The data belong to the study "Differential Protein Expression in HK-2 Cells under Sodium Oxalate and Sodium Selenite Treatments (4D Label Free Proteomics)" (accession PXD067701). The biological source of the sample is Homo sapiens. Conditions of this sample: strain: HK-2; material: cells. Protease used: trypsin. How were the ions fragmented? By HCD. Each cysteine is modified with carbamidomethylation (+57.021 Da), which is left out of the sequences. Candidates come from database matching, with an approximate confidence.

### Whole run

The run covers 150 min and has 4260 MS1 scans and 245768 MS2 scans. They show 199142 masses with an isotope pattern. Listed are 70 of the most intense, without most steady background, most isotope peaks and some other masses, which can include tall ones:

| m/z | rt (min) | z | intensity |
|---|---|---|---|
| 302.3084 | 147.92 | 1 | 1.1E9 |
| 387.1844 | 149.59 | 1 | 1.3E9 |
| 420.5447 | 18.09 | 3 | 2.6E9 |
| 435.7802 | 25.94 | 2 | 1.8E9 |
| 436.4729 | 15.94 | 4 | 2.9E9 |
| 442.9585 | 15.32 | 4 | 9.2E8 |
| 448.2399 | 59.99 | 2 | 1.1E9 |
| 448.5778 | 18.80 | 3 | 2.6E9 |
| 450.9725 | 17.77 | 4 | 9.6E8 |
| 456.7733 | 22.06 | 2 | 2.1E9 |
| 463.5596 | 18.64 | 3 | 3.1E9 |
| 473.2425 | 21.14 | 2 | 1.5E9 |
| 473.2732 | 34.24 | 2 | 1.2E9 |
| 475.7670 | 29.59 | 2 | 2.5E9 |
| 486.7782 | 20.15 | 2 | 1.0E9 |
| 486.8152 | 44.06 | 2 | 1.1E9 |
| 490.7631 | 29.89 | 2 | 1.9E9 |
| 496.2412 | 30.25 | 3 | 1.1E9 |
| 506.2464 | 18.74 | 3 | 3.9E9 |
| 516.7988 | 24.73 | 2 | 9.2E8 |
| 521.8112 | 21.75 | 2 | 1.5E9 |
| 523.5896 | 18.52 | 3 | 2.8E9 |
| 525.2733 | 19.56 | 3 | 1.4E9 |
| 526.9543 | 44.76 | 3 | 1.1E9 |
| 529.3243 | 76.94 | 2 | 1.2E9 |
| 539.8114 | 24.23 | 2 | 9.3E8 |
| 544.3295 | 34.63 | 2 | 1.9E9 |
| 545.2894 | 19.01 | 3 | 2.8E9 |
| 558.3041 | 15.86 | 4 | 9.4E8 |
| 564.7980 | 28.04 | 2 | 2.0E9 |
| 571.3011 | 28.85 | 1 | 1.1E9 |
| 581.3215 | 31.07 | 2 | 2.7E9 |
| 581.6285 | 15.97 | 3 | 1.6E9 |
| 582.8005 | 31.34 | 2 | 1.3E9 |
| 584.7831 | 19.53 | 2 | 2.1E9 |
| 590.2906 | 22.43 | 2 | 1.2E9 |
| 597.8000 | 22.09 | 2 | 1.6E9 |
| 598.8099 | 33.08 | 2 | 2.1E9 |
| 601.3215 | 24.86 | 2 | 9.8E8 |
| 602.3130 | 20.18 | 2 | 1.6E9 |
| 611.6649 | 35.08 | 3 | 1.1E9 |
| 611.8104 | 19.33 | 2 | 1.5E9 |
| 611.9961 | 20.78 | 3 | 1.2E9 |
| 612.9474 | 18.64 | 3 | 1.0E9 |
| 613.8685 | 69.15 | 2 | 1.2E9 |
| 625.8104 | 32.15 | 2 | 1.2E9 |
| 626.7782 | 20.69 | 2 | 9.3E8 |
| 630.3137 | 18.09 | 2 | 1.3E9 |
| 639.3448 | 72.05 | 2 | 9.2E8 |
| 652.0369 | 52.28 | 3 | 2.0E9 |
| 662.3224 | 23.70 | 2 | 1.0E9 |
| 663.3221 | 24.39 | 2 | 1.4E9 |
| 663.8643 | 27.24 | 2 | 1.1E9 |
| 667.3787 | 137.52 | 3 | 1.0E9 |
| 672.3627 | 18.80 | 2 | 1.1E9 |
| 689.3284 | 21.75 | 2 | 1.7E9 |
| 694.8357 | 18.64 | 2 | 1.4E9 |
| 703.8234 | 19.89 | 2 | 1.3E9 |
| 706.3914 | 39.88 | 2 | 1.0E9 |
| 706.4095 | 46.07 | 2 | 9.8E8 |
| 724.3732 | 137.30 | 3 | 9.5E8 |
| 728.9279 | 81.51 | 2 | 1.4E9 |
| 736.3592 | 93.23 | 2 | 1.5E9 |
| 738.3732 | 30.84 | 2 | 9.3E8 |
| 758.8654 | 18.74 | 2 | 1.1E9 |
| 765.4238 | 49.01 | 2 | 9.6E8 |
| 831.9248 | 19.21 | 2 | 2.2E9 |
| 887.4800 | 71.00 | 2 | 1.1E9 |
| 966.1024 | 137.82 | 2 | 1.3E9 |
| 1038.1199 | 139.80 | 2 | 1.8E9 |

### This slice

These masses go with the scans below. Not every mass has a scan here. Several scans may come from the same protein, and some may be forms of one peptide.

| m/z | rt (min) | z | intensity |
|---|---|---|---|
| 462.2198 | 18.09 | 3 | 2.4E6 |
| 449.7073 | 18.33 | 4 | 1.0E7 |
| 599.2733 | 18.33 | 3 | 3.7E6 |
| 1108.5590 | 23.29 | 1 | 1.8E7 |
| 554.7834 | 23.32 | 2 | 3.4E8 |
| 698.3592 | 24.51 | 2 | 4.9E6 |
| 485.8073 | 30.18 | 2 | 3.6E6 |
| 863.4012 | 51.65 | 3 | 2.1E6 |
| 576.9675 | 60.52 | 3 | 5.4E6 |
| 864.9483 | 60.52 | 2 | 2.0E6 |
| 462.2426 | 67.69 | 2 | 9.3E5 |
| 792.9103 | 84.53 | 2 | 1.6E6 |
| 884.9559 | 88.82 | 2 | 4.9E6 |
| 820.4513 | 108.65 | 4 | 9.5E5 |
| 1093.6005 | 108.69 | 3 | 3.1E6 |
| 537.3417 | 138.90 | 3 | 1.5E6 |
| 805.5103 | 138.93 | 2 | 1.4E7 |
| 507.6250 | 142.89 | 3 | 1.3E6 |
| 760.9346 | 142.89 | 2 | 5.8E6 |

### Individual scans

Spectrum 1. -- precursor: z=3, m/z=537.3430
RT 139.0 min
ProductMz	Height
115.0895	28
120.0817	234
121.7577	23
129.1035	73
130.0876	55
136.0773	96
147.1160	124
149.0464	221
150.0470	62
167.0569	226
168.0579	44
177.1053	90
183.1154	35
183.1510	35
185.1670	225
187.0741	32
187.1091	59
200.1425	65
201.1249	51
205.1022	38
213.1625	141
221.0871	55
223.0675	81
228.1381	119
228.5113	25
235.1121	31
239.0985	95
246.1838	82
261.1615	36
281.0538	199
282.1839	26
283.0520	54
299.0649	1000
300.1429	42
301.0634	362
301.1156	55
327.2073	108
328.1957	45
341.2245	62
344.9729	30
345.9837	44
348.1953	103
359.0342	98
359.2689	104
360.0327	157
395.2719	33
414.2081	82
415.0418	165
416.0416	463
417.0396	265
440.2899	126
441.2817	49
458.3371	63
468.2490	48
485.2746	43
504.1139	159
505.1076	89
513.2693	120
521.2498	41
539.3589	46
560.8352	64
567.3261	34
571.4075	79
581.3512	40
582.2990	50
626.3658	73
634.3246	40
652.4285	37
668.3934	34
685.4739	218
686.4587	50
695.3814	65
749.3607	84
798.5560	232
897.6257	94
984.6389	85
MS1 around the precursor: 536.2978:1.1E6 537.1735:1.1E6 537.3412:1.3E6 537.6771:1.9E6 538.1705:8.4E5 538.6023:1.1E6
Ion assignments: y1 = 147.12 | y2 = 246.18 | y3 = 359.27 | y4 = 458.34 | y6 = 685.47 | y7 = 798.56 | y8 = 897.63 | y9 = 984.64 | b2 = 213.16 | b3 = 328.20 | b5 = 513.27 | b6 = 626.37 | y1-H2O = 129.10 | y1-NH3 = 130.09 | b7-H2O = 695.38 | a2 = 185.17 | a5 = 485.27
Rank 1: IVDANLSVLNLVIVK - firm, 99%

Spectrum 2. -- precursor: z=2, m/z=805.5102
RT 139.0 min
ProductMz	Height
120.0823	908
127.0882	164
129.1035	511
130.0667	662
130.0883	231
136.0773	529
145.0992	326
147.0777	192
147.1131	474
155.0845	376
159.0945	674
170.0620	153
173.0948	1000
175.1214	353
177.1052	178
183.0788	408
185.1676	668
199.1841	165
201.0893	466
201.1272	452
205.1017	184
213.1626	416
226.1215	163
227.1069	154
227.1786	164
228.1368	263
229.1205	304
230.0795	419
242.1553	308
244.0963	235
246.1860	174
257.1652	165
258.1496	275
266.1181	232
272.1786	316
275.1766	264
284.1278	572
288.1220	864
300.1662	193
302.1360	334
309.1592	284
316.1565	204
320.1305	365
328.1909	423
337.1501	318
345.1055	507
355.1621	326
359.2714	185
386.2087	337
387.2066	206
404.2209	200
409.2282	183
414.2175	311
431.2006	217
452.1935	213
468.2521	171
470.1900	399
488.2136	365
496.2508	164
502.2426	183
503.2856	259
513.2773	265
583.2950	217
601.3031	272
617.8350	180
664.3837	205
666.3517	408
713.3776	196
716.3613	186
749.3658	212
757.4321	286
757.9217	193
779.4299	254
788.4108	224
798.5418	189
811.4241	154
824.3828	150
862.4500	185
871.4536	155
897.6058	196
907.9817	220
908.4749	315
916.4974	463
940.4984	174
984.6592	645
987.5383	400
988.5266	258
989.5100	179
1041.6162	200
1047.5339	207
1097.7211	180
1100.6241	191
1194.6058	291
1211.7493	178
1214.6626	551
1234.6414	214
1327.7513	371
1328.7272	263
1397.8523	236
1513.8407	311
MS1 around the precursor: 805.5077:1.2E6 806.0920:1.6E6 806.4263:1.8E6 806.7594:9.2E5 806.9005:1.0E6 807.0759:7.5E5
Same neutral mass as scan 1, at another charge and at about the same time. The peaks in common include scan 1's b3, b5, y1, y2, y3, y7, y8 and y9.
Ion assignments: y1 = 147.11 | y2 = 246.19 | y3 = 359.27 | y7 = 798.54 | y8 = 897.61 | y9 = 984.66 | y10 = 1097.72 | y11 = 1211.75 | y13 = 1397.85 | b2 = 213.16 | b3 = 328.19 | b5 = 513.28 | b7 = 713.38 | y1-H2O = 129.10 | y1-NH3 = 130.09 | b5-NH3 = 496.25 | a2 = 185.17
Rank 1: IVDANLSVLNLVIVK - good, 90%

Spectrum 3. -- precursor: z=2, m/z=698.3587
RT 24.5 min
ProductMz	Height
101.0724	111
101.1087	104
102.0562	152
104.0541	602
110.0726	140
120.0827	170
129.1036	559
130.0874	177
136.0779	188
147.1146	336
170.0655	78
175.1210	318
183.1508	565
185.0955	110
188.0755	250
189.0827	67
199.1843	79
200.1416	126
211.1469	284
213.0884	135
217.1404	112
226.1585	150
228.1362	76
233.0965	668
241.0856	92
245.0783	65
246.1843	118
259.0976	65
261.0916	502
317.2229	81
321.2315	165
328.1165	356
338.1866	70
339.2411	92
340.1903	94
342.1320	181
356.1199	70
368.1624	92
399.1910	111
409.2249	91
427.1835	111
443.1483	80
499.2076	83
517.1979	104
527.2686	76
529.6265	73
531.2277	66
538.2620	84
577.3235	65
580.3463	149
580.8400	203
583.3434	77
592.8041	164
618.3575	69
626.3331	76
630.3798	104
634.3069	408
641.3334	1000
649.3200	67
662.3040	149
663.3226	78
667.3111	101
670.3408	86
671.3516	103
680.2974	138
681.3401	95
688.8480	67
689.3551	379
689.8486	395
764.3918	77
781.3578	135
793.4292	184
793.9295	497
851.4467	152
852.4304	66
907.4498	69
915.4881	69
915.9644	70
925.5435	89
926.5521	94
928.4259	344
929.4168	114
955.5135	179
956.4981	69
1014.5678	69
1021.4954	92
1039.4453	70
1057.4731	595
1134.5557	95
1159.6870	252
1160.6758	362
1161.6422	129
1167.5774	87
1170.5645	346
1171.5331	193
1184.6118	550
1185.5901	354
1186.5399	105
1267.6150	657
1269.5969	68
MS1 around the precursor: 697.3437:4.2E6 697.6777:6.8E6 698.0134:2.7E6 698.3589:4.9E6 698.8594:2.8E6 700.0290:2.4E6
Ion assignments: y1 = 175.12 | y4 = 527.27 | y5 = 626.33 | y8 = 955.51 | b2 = 213.09 | b3 = 342.13 | a2 = 185.10 | precursor-H2O++ = 689.36 | precursor-NH3++ = 689.85 | immonium E = 102.06 | immonium H = 110.07
Rank 1: DPEVTDLVHNTR - speculative, 35%

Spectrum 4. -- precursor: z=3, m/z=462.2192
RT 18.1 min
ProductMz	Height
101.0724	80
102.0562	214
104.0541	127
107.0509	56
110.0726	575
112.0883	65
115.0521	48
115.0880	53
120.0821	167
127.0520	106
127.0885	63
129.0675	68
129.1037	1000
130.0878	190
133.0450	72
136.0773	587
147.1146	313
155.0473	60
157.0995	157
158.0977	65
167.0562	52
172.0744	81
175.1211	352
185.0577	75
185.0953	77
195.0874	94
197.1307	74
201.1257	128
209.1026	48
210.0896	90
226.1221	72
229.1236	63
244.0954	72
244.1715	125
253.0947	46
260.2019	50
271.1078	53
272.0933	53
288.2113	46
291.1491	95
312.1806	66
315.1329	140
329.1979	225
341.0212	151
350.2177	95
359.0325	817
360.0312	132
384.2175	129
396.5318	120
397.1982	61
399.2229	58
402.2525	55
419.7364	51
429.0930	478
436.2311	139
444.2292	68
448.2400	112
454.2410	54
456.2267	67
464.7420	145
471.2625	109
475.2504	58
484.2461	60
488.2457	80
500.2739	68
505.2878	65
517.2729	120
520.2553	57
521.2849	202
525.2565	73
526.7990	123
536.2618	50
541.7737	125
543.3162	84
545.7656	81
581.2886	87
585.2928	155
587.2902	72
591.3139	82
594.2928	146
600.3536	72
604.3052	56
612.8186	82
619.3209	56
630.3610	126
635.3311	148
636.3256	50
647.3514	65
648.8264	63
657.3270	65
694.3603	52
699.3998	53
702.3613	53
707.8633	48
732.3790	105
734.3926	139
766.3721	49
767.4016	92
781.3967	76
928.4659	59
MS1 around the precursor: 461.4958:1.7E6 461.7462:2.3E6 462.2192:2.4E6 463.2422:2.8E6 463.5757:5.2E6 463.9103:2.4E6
Ion assignments: y1 = 175.12 | y3 = 402.25 | y4 = 517.27 | y5 = 630.36 | y6++ = 384.22 | y7++ = 419.74 | y9++ = 541.77 | b2 = 172.07 | y8-H2O++ = 475.25 | b2-NH3 = 155.05 | immonium Q = 101.07 | immonium E = 102.06 | immonium M = 104.05 | immonium H = 110.07 | immonium R-NH3 = 112.09
Rank 1: GNMDEAHIDQVR - firm, 99%

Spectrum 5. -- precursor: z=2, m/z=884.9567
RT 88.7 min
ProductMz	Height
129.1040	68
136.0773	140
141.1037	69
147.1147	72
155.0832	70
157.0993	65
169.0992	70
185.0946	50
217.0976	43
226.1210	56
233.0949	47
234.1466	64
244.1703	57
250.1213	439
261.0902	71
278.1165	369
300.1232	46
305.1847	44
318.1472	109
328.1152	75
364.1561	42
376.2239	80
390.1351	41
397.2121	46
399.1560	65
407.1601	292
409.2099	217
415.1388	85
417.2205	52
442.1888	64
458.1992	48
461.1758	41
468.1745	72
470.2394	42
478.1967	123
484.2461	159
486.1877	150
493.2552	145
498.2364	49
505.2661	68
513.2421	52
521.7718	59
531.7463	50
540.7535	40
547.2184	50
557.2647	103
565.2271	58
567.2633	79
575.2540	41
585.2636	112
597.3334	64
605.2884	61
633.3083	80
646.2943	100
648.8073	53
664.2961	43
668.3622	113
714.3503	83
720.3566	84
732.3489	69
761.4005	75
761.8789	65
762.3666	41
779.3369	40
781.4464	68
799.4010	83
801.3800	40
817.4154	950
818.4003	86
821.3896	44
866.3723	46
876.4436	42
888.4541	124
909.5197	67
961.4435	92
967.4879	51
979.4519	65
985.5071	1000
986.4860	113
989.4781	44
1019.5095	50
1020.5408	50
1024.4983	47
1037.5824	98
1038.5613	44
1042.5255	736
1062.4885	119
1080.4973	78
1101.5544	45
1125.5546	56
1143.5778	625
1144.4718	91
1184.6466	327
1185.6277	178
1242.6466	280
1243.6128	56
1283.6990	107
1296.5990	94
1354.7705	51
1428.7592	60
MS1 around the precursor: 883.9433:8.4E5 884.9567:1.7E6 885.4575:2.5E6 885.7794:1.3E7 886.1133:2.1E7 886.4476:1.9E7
Ion assignments: y1 = 147.11 | y2 = 234.15 | y3 = 397.21 | y4 = 484.25 | y5 = 597.33 | y6 = 668.36 | y7 = 781.45 | y8 = 909.52 | y9 = 1037.58 | y10 = 1184.65 | y11 = 1283.70 | y12 = 1354.77 | b2 = 185.09 | b3 = 300.12 | b5 = 486.19 | b6 = 585.26 | b10 = 1101.55 | y1-H2O = 129.10 | y9-NH3 = 1020.54 | b5-H2O = 468.17 | a2 = 157.10 | a6 = 557.26 | precursor-NH3++ = 876.44 | immonium Y = 136.08
Rank 1: SPDDAVFQQIALSYSK - firm, 99%
Probably mixed in: NYEASVDSLTFSVVTGPAPSQEAGTK, charge 3, m/z 885.78; its peaks: b2 = 278.12 | y3 = 305.18 | y4 = 376.22 | b3 = 407.16 | b4 = 478.20 | y5 = 505.27 | y7 = 720.36 | y8 = 817.42 | y9 = 888.45 | b9 = 979.45 | y10 = 985.51 | y11 = 1042.53 | b10 = 1080.50 | y12 = 1143.58 | y13 = 1242.65 | y15 = 1428.76

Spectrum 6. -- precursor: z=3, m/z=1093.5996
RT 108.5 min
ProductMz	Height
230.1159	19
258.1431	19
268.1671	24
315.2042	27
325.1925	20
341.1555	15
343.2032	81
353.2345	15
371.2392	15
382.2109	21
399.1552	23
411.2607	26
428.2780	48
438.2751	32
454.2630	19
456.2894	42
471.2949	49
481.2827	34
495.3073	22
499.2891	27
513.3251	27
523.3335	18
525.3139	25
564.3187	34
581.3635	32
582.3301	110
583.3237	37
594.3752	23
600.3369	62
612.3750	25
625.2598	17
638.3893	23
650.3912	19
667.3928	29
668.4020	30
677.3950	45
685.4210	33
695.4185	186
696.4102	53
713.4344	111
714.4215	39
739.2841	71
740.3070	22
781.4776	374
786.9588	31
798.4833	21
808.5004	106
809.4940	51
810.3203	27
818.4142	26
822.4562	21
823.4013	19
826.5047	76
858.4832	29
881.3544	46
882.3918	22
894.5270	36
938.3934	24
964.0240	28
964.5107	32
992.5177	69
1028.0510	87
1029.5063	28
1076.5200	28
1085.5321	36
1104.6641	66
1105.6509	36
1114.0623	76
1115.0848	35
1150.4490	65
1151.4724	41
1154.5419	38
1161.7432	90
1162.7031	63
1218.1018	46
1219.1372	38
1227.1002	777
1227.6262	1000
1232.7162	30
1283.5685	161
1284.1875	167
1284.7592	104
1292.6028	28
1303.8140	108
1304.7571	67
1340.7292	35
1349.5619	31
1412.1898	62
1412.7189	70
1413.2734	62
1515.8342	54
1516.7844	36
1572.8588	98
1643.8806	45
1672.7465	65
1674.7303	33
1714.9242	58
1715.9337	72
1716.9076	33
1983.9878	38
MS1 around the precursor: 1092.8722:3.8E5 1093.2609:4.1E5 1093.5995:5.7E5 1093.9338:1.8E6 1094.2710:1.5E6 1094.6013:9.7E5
Ion assignments: y4 = 471.29 | y7 = 781.48 | y11++ = 581.36 | y15 = 1515.83 | y16 = 1572.86 | y16++ = 786.96 | y17++ = 822.46 | y20++ = 964.02 | y21++ = 992.52 | y22++ = 1028.05 | y24++ = 1114.06 | y26++ = 1227.10 | b4 = 343.20 | b5 = 456.29 | b7 = 600.34 | b9 = 826.50 | y4-NH3 = 454.26 | y6-NH3 = 667.39 | y26-H2O++ = 1218.10 | b3-H2O = 268.17 | b4-H2O = 325.19 | b5-H2O = 438.28 | b7-H2O = 582.33 | b8-H2O = 695.42 | b9-H2O = 808.50 | a4 = 315.20 | internal TAG = 230.12 | internal LGS = 258.14 | internal SLIP = 411.26
Rank 1: LTAGLGSLIPEGDAGPDAAGPDAAGPLLPGRPQVK - good, 90%

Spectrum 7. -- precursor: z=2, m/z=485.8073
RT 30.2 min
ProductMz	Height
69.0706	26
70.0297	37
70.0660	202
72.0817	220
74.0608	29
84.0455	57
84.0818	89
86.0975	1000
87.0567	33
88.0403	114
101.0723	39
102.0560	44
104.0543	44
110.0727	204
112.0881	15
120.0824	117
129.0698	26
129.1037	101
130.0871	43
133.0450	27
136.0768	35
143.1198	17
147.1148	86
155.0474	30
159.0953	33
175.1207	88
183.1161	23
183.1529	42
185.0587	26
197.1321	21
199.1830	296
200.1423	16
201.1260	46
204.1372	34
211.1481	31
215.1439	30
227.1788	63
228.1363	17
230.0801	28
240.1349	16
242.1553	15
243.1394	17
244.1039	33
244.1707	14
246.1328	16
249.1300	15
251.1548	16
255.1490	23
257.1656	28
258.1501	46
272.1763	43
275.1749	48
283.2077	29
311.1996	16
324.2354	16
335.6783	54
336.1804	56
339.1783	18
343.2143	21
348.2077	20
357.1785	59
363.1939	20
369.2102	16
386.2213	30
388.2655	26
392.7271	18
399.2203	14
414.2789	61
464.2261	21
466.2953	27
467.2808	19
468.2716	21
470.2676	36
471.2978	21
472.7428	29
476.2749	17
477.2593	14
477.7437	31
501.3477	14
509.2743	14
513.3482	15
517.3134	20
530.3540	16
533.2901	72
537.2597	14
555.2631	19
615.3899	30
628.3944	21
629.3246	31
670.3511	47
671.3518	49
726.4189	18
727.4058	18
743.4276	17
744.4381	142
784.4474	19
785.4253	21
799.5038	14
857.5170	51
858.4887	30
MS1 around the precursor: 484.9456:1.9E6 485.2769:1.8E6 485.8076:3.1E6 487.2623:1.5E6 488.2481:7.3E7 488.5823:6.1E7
Ion assignments: y1 = 147.11 | y2 = 275.17 | y3 = 388.27 | y4 = 501.35 | y5 = 615.39 | y6 = 744.44 | y7 = 857.52 | b2 = 227.18 | b4 = 470.27 | y1-H2O = 129.10 | y1-NH3 = 130.09 | y2-H2O = 257.17 | y2-NH3 = 258.15 | y6-H2O = 726.42 | y6-NH3 = 727.41 | a2 = 199.18 | immonium E-H2O = 84.05 | immonium K-NH3 = 84.08 | immonium L/I = 86.10 | immonium N = 87.06 | immonium Q = 101.07 | immonium E = 102.06
Rank 1: IIENLIQK - good, 90%

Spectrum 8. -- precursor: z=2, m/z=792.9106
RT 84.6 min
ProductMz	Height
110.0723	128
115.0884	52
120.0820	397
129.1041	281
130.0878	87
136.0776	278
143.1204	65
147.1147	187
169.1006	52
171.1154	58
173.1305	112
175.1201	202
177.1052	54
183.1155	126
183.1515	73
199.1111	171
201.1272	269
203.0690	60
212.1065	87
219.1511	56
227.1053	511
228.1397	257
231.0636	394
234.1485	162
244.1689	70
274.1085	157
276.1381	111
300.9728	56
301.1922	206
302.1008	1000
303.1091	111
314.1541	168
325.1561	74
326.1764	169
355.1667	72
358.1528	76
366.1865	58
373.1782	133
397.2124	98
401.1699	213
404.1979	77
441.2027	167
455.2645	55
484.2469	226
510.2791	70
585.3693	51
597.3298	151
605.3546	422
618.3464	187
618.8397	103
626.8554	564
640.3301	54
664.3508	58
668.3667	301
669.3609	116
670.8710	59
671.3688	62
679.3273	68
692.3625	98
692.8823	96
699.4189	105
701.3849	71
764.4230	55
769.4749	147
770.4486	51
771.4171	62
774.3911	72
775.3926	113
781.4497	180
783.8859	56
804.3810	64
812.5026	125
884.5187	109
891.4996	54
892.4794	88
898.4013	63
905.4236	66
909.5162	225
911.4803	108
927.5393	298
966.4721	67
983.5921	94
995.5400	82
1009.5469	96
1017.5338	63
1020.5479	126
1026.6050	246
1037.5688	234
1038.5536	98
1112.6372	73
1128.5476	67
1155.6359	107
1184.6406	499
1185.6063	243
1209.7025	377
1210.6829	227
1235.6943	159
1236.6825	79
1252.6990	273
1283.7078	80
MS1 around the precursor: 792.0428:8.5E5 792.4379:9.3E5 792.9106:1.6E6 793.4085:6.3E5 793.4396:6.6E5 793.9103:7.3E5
Compared with scan 5, this peptide measures about 184.09 Da lighter. Shared peaks include that scan's y4, y5, y6, y7, y8, y9, y10 and y11. Shifted by that mass: that scan's b5 to 302.10 (b3 here), b6 to 401.17 (b4 here).
Ion assignments: y1 = 147.11 | y2 = 234.15 | y3 = 397.21 | y4 = 484.25 | y5 = 597.33 | y6 = 668.37 | y7 = 781.45 | y8 = 909.52 | y8++ = 455.26 | y9 = 1037.57 | y10 = 1184.64 | y11 = 1283.71 | b2 = 231.06 | b3 = 302.10 | b4 = 401.17 | y1-H2O = 129.10 | y1-NH3 = 130.09 | y7-NH3 = 764.42 | y8-H2O = 891.50 | y8-NH3 = 892.48 | y9-NH3 = 1020.55 | y9-H2O++ = 510.28 | y12-NH3++ = 669.36 | a2 = 203.07 | a3 = 274.11 | a4 = 373.18 | internal FQQ = 404.20 | immonium F = 120.08 | immonium Y = 136.08
Rank 1: DDAVFQQIALSYSK - firm, 99%

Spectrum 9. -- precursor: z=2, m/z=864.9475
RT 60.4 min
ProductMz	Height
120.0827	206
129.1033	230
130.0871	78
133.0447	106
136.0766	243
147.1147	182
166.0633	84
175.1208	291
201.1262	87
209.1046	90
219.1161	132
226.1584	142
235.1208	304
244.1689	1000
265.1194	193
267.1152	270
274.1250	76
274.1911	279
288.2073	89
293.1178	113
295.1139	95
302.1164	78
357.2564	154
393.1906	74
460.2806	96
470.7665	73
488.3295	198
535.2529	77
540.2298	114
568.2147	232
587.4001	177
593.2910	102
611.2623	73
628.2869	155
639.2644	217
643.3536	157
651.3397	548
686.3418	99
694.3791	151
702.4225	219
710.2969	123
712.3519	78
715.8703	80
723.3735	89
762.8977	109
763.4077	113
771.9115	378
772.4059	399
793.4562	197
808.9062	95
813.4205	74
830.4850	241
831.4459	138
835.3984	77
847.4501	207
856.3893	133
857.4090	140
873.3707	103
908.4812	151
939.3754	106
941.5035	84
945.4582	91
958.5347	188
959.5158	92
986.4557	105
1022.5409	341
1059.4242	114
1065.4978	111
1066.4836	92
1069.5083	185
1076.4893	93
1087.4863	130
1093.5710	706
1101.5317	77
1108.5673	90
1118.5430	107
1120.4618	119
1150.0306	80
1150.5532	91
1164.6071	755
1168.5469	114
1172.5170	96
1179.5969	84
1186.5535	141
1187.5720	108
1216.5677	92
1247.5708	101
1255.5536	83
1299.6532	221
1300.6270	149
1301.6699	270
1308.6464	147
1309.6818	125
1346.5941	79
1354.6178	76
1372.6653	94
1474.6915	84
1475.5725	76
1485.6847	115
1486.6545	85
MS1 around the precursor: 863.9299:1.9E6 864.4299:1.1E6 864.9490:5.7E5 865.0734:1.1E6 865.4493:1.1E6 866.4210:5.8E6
Ion assignments: y1 = 147.11 | y2 = 244.17 | y3 = 357.26 | y9 = 1108.57 | y12++ = 723.37 | y13++ = 771.91 | b9 = 1059.42 | b10 = 1172.52 | b13 = 1485.68 | y1-H2O = 129.10 | y1-NH3 = 130.09 | y2-H2O = 226.16 | y13-H2O++ = 762.90 | y13-NH3++ = 763.41 | b11-H2O = 1255.55 | b11-H2O++ = 628.29 | b12-H2O = 1354.62 | immonium C(cam) = 133.04 | immonium Y = 136.08
Rank 1: ADPHSLCYDITVIPK - firm, 99%

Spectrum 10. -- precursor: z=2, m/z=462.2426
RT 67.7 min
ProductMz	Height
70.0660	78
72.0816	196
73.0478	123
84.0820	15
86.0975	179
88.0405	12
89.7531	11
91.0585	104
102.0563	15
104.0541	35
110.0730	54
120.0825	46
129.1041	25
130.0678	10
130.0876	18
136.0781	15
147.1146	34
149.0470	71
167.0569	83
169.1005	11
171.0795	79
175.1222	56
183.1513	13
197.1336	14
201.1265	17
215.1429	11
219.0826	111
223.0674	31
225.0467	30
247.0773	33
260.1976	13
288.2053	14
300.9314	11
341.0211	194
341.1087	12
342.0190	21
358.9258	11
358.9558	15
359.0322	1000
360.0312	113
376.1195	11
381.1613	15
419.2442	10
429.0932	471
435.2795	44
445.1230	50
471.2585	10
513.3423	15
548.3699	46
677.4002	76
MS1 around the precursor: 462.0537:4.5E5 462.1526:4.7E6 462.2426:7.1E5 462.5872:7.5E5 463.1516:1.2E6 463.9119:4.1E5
Ion assignments: y1 = 175.12 | y2 = 288.21 | y3 = 435.28 | y4 = 548.37 | y5 = 677.40 | b2 = 247.08 | b3 = 376.12 | a1 = 88.04 | a2 = 219.08 | immonium L/I = 86.10 | immonium E = 102.06 | immonium M = 104.05 | immonium F = 120.08
Rank 1: DMEIFLR - tentative, 55%

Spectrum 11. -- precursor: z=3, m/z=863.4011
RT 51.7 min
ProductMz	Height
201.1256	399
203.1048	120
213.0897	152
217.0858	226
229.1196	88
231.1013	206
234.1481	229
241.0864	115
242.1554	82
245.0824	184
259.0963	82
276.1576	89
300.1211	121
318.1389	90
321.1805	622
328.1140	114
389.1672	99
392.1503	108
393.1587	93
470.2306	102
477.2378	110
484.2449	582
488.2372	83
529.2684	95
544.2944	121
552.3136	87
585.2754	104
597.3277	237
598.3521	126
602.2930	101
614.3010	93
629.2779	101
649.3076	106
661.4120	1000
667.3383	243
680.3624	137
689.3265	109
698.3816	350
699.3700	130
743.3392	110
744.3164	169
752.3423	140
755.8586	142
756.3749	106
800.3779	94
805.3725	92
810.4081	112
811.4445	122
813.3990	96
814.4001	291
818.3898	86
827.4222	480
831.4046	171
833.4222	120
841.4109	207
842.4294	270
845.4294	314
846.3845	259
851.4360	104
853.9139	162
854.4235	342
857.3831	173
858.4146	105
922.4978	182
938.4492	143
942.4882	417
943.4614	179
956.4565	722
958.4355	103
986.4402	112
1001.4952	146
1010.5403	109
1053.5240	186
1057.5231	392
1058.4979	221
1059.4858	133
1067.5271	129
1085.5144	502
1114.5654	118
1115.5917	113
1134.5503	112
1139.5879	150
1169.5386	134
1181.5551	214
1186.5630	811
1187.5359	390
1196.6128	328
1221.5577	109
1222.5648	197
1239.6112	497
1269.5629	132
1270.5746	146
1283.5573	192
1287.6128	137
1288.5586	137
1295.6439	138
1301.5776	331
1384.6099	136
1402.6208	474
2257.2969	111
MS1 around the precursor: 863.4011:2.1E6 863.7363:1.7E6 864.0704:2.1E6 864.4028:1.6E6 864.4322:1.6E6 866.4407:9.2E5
Ion assignments: y2 = 234.15 | y3 = 321.18 | y4 = 484.24 | y5 = 597.33 | y6 = 698.38 | y7 = 827.42 | y8 = 956.46 | y9 = 1085.51 | y10 = 1186.56 | y11 = 1301.58 | b2 = 201.13 | b6 = 667.34 | b7 = 814.40 | b8 = 942.49 | b9 = 1057.52 | b11 = 1287.61 | b12 = 1402.62 | b13++ = 752.34 | b21++ = 1221.56 | y6-H2O = 680.36 | y7-NH3 = 810.41 | y8-H2O = 938.45 | y8-NH3++ = 470.23 | y10-NH3 = 1169.54 | y10-NH3++ = 585.28 | y11-H2O = 1283.56 | b11-H2O = 1269.56 | b11-NH3 = 1270.57 | b12-H2O = 1384.61 | b13-H2O++ = 743.34 | precursor-H2O+++ = 857.38
Rank 1: SLLSHEFQDETDTEEETLYSSK - firm, 99%

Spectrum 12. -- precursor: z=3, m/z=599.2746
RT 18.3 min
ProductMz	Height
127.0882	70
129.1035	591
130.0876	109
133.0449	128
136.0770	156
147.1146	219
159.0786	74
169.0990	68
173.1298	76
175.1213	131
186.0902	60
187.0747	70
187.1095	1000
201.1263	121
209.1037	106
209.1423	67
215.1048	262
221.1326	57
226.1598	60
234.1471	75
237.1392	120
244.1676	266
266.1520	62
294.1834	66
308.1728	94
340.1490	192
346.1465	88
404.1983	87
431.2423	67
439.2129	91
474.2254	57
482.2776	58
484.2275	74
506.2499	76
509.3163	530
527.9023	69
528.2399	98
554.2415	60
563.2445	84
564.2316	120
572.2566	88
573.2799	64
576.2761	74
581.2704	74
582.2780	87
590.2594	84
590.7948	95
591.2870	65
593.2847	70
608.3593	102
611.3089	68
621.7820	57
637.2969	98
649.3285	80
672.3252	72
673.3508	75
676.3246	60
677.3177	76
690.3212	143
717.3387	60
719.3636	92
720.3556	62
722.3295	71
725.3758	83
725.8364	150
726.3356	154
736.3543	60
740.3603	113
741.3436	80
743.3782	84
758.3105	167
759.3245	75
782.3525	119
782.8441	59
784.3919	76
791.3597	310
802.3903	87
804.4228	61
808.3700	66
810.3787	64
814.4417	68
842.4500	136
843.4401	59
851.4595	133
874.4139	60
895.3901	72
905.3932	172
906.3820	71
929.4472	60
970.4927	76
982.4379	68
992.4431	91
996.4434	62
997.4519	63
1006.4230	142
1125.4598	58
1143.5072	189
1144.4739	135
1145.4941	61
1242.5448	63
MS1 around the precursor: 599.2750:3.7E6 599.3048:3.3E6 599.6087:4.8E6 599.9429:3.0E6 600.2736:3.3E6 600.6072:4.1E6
Ion assignments: y1 = 147.11 | y2 = 244.17 | y3 = 404.20 | y4 = 564.23 | y6 = 758.31 | y7 = 905.39 | y8 = 1006.42 | y9 = 1143.51 | y9++ = 572.26 | y10 = 1242.54 | y10++ = 621.78 | y11++ = 690.32 | y12++ = 725.84 | y12+++ = 484.23 | y13++ = 791.36 | y13+++ = 527.90 | b2 = 215.10 | b3 = 346.15 | b5 = 554.24 | y1-H2O = 129.10 | y1-NH3 = 130.09 | y9-H2O = 1125.46 | y9-H2O++ = 563.24 | y13-H2O++ = 782.35 | y13-NH3++ = 782.84 | a2 = 187.11 | internal AHV = 308.17 | internal MAH = 340.15 | internal VMAH = 439.21 | immonium C(cam) = 133.04 | y13+++ isotope = 528.24 | y12++ isotope = 726.34
Rank 1: DVMAHVHTFGHCCPK - firm, 99%

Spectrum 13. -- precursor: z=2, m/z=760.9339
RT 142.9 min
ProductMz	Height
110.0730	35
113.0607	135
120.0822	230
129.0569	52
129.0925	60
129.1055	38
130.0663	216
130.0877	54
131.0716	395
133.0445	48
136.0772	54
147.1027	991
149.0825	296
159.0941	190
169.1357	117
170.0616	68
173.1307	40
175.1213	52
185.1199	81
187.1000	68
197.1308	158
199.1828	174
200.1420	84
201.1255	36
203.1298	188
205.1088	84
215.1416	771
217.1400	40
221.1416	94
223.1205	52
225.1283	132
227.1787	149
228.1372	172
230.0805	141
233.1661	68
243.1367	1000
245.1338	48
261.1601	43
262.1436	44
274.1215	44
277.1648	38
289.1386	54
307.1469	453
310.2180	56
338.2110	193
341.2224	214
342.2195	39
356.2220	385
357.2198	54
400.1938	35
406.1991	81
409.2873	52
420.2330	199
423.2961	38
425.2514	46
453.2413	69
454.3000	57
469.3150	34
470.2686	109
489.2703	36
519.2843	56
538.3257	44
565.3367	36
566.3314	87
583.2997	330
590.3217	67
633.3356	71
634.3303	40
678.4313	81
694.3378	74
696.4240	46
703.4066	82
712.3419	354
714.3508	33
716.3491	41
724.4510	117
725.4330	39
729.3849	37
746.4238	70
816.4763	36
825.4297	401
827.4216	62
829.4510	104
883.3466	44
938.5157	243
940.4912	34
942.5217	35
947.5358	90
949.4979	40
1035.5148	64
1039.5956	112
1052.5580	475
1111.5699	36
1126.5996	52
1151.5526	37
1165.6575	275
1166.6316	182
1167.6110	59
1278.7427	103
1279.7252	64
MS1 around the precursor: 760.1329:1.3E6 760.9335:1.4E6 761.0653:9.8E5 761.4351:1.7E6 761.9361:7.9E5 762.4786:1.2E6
Ion assignments: y2 = 307.15 | y3 = 420.23 | y4 = 583.30 | y5 = 712.34 | y6 = 825.43 | y7 = 938.52 | y8 = 1052.56 | b2 = 243.14 | b3 = 356.22 | y1-H2O = 129.11 | y1-NH3 = 130.09 | y2-H2O = 289.14 | y5-H2O = 694.34 | b2-H2O = 225.13 | b3-H2O = 338.21 | b5-H2O = 565.34 | b5-NH3 = 566.33 | b6-H2O = 678.43 | a2 = 215.14 | internal LLN = 341.22 | internal IEY = 406.20 | internal NLIE = 470.27 | internal LIEY = 519.28 | immonium C(cam) = 133.04 | immonium Y = 136.08
Rank 1: ELLLNLIEYLCK - firm, 99%

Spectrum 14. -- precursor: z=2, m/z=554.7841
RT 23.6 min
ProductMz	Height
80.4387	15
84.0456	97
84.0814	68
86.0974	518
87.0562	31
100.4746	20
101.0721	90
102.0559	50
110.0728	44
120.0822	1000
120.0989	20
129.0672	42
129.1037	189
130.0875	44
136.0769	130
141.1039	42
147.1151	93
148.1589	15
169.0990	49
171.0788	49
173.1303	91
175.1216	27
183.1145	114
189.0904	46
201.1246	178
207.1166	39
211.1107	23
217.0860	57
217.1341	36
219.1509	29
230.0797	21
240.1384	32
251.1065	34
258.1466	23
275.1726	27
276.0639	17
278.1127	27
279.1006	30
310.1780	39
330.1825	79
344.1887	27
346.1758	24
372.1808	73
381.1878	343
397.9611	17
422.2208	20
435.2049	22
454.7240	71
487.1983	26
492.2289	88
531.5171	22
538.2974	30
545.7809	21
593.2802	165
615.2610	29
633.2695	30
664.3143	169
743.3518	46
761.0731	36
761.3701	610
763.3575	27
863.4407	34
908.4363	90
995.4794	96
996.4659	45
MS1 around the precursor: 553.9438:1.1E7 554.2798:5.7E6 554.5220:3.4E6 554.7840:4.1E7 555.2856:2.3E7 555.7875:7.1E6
Ion assignments: y1 = 147.12 | y2 = 275.17 | y3 = 435.20 | y4 = 492.23 | y5 = 593.28 | y6 = 664.31 | y7 = 761.37 | y7++ = 381.19 | y8 = 908.44 | y8++ = 454.72 | y9 = 995.48 | b2 = 201.12 | y1-H2O = 129.10 | y1-NH3 = 130.09 | y2-NH3 = 258.15 | y7-H2O = 743.35 | y7-H2O++ = 372.18 | b2-H2O = 183.11 | b3-H2O = 330.18 | a2 = 173.13 | precursor-H2O++ = 545.78 | internal PA-CO = 141.10 | internal PA = 169.10 | internal PATGC = 487.20 | internal PATGCQ = 615.26 | immonium Q-NH3 = 84.05 | immonium K-NH3 = 84.08 | immonium L/I = 86.10 | immonium Q = 101.07 | immonium F = 120.08
Rank 1: ISFPATGCQK - firm, 99%

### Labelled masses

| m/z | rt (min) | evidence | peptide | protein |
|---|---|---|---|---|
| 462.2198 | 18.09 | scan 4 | GNMDEAHIDQVR | KNOP1 |
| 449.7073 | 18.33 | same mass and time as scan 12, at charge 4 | DVMAHVHTFGHCCPK | ADSL |
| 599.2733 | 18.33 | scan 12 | DVMAHVHTFGHCCPK | ADSL |
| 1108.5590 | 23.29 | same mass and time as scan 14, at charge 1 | ISFPATGCQK | RPS6 |
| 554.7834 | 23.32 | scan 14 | ISFPATGCQK | RPS6 |
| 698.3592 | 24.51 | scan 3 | DPEVTDLVHNTR (only a guess) | CPD, if the peptide is right |
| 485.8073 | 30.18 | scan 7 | IIENLIQK | CPD |
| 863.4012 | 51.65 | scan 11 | SLLSHEFQDETDTEEETLYSSK | CPD |
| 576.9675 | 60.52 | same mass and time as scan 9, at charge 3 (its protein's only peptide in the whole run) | ADPHSLCYDITVIPK | ULBP2 (or a close relative) (rests on one peptide) |
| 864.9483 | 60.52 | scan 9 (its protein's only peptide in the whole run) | ADPHSLCYDITVIPK | ULBP2 (or a close relative) (rests on one peptide) |
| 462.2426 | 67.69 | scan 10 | DMEIFLR (uncertain) | CPD, if the peptide is right |
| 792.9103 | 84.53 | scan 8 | DDAVFQQIALSYSK | CPD |
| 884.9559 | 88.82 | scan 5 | SPDDAVFQQIALSYSK | CPD |
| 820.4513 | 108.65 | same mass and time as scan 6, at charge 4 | LTAGLGSLIPEGDAGPDAAGPDAAGPLLPGRPQVK | CPD |
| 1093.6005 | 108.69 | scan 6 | LTAGLGSLIPEGDAGPDAAGPDAAGPLLPGRPQVK | CPD |
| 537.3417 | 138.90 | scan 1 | IVDANLSVLNLVIVK | RPS6 |
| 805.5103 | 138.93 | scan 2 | IVDANLSVLNLVIVK | RPS6 |
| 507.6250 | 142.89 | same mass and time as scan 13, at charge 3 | ELLLNLIEYLCK | CPD |
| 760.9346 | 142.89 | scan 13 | ELLLNLIEYLCK | CPD |

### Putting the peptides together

- Scans 1, 2 and 14: 2 peptides of Small ribosomal subunit protein eS6 (RPS6, P62753). These scans cover residues 5-14 and 101-115 of its 249 residues.
- Scans 5, 6, 7, 8, 11 and 13: 6 peptides of Carboxypeptidase D (CPD, O75976). These scans cover residues 99-133, 572-583, 694-709, 1079-1086 and 1358-1379 of its 1380 residues. Scans 3 and 10 may belong here too.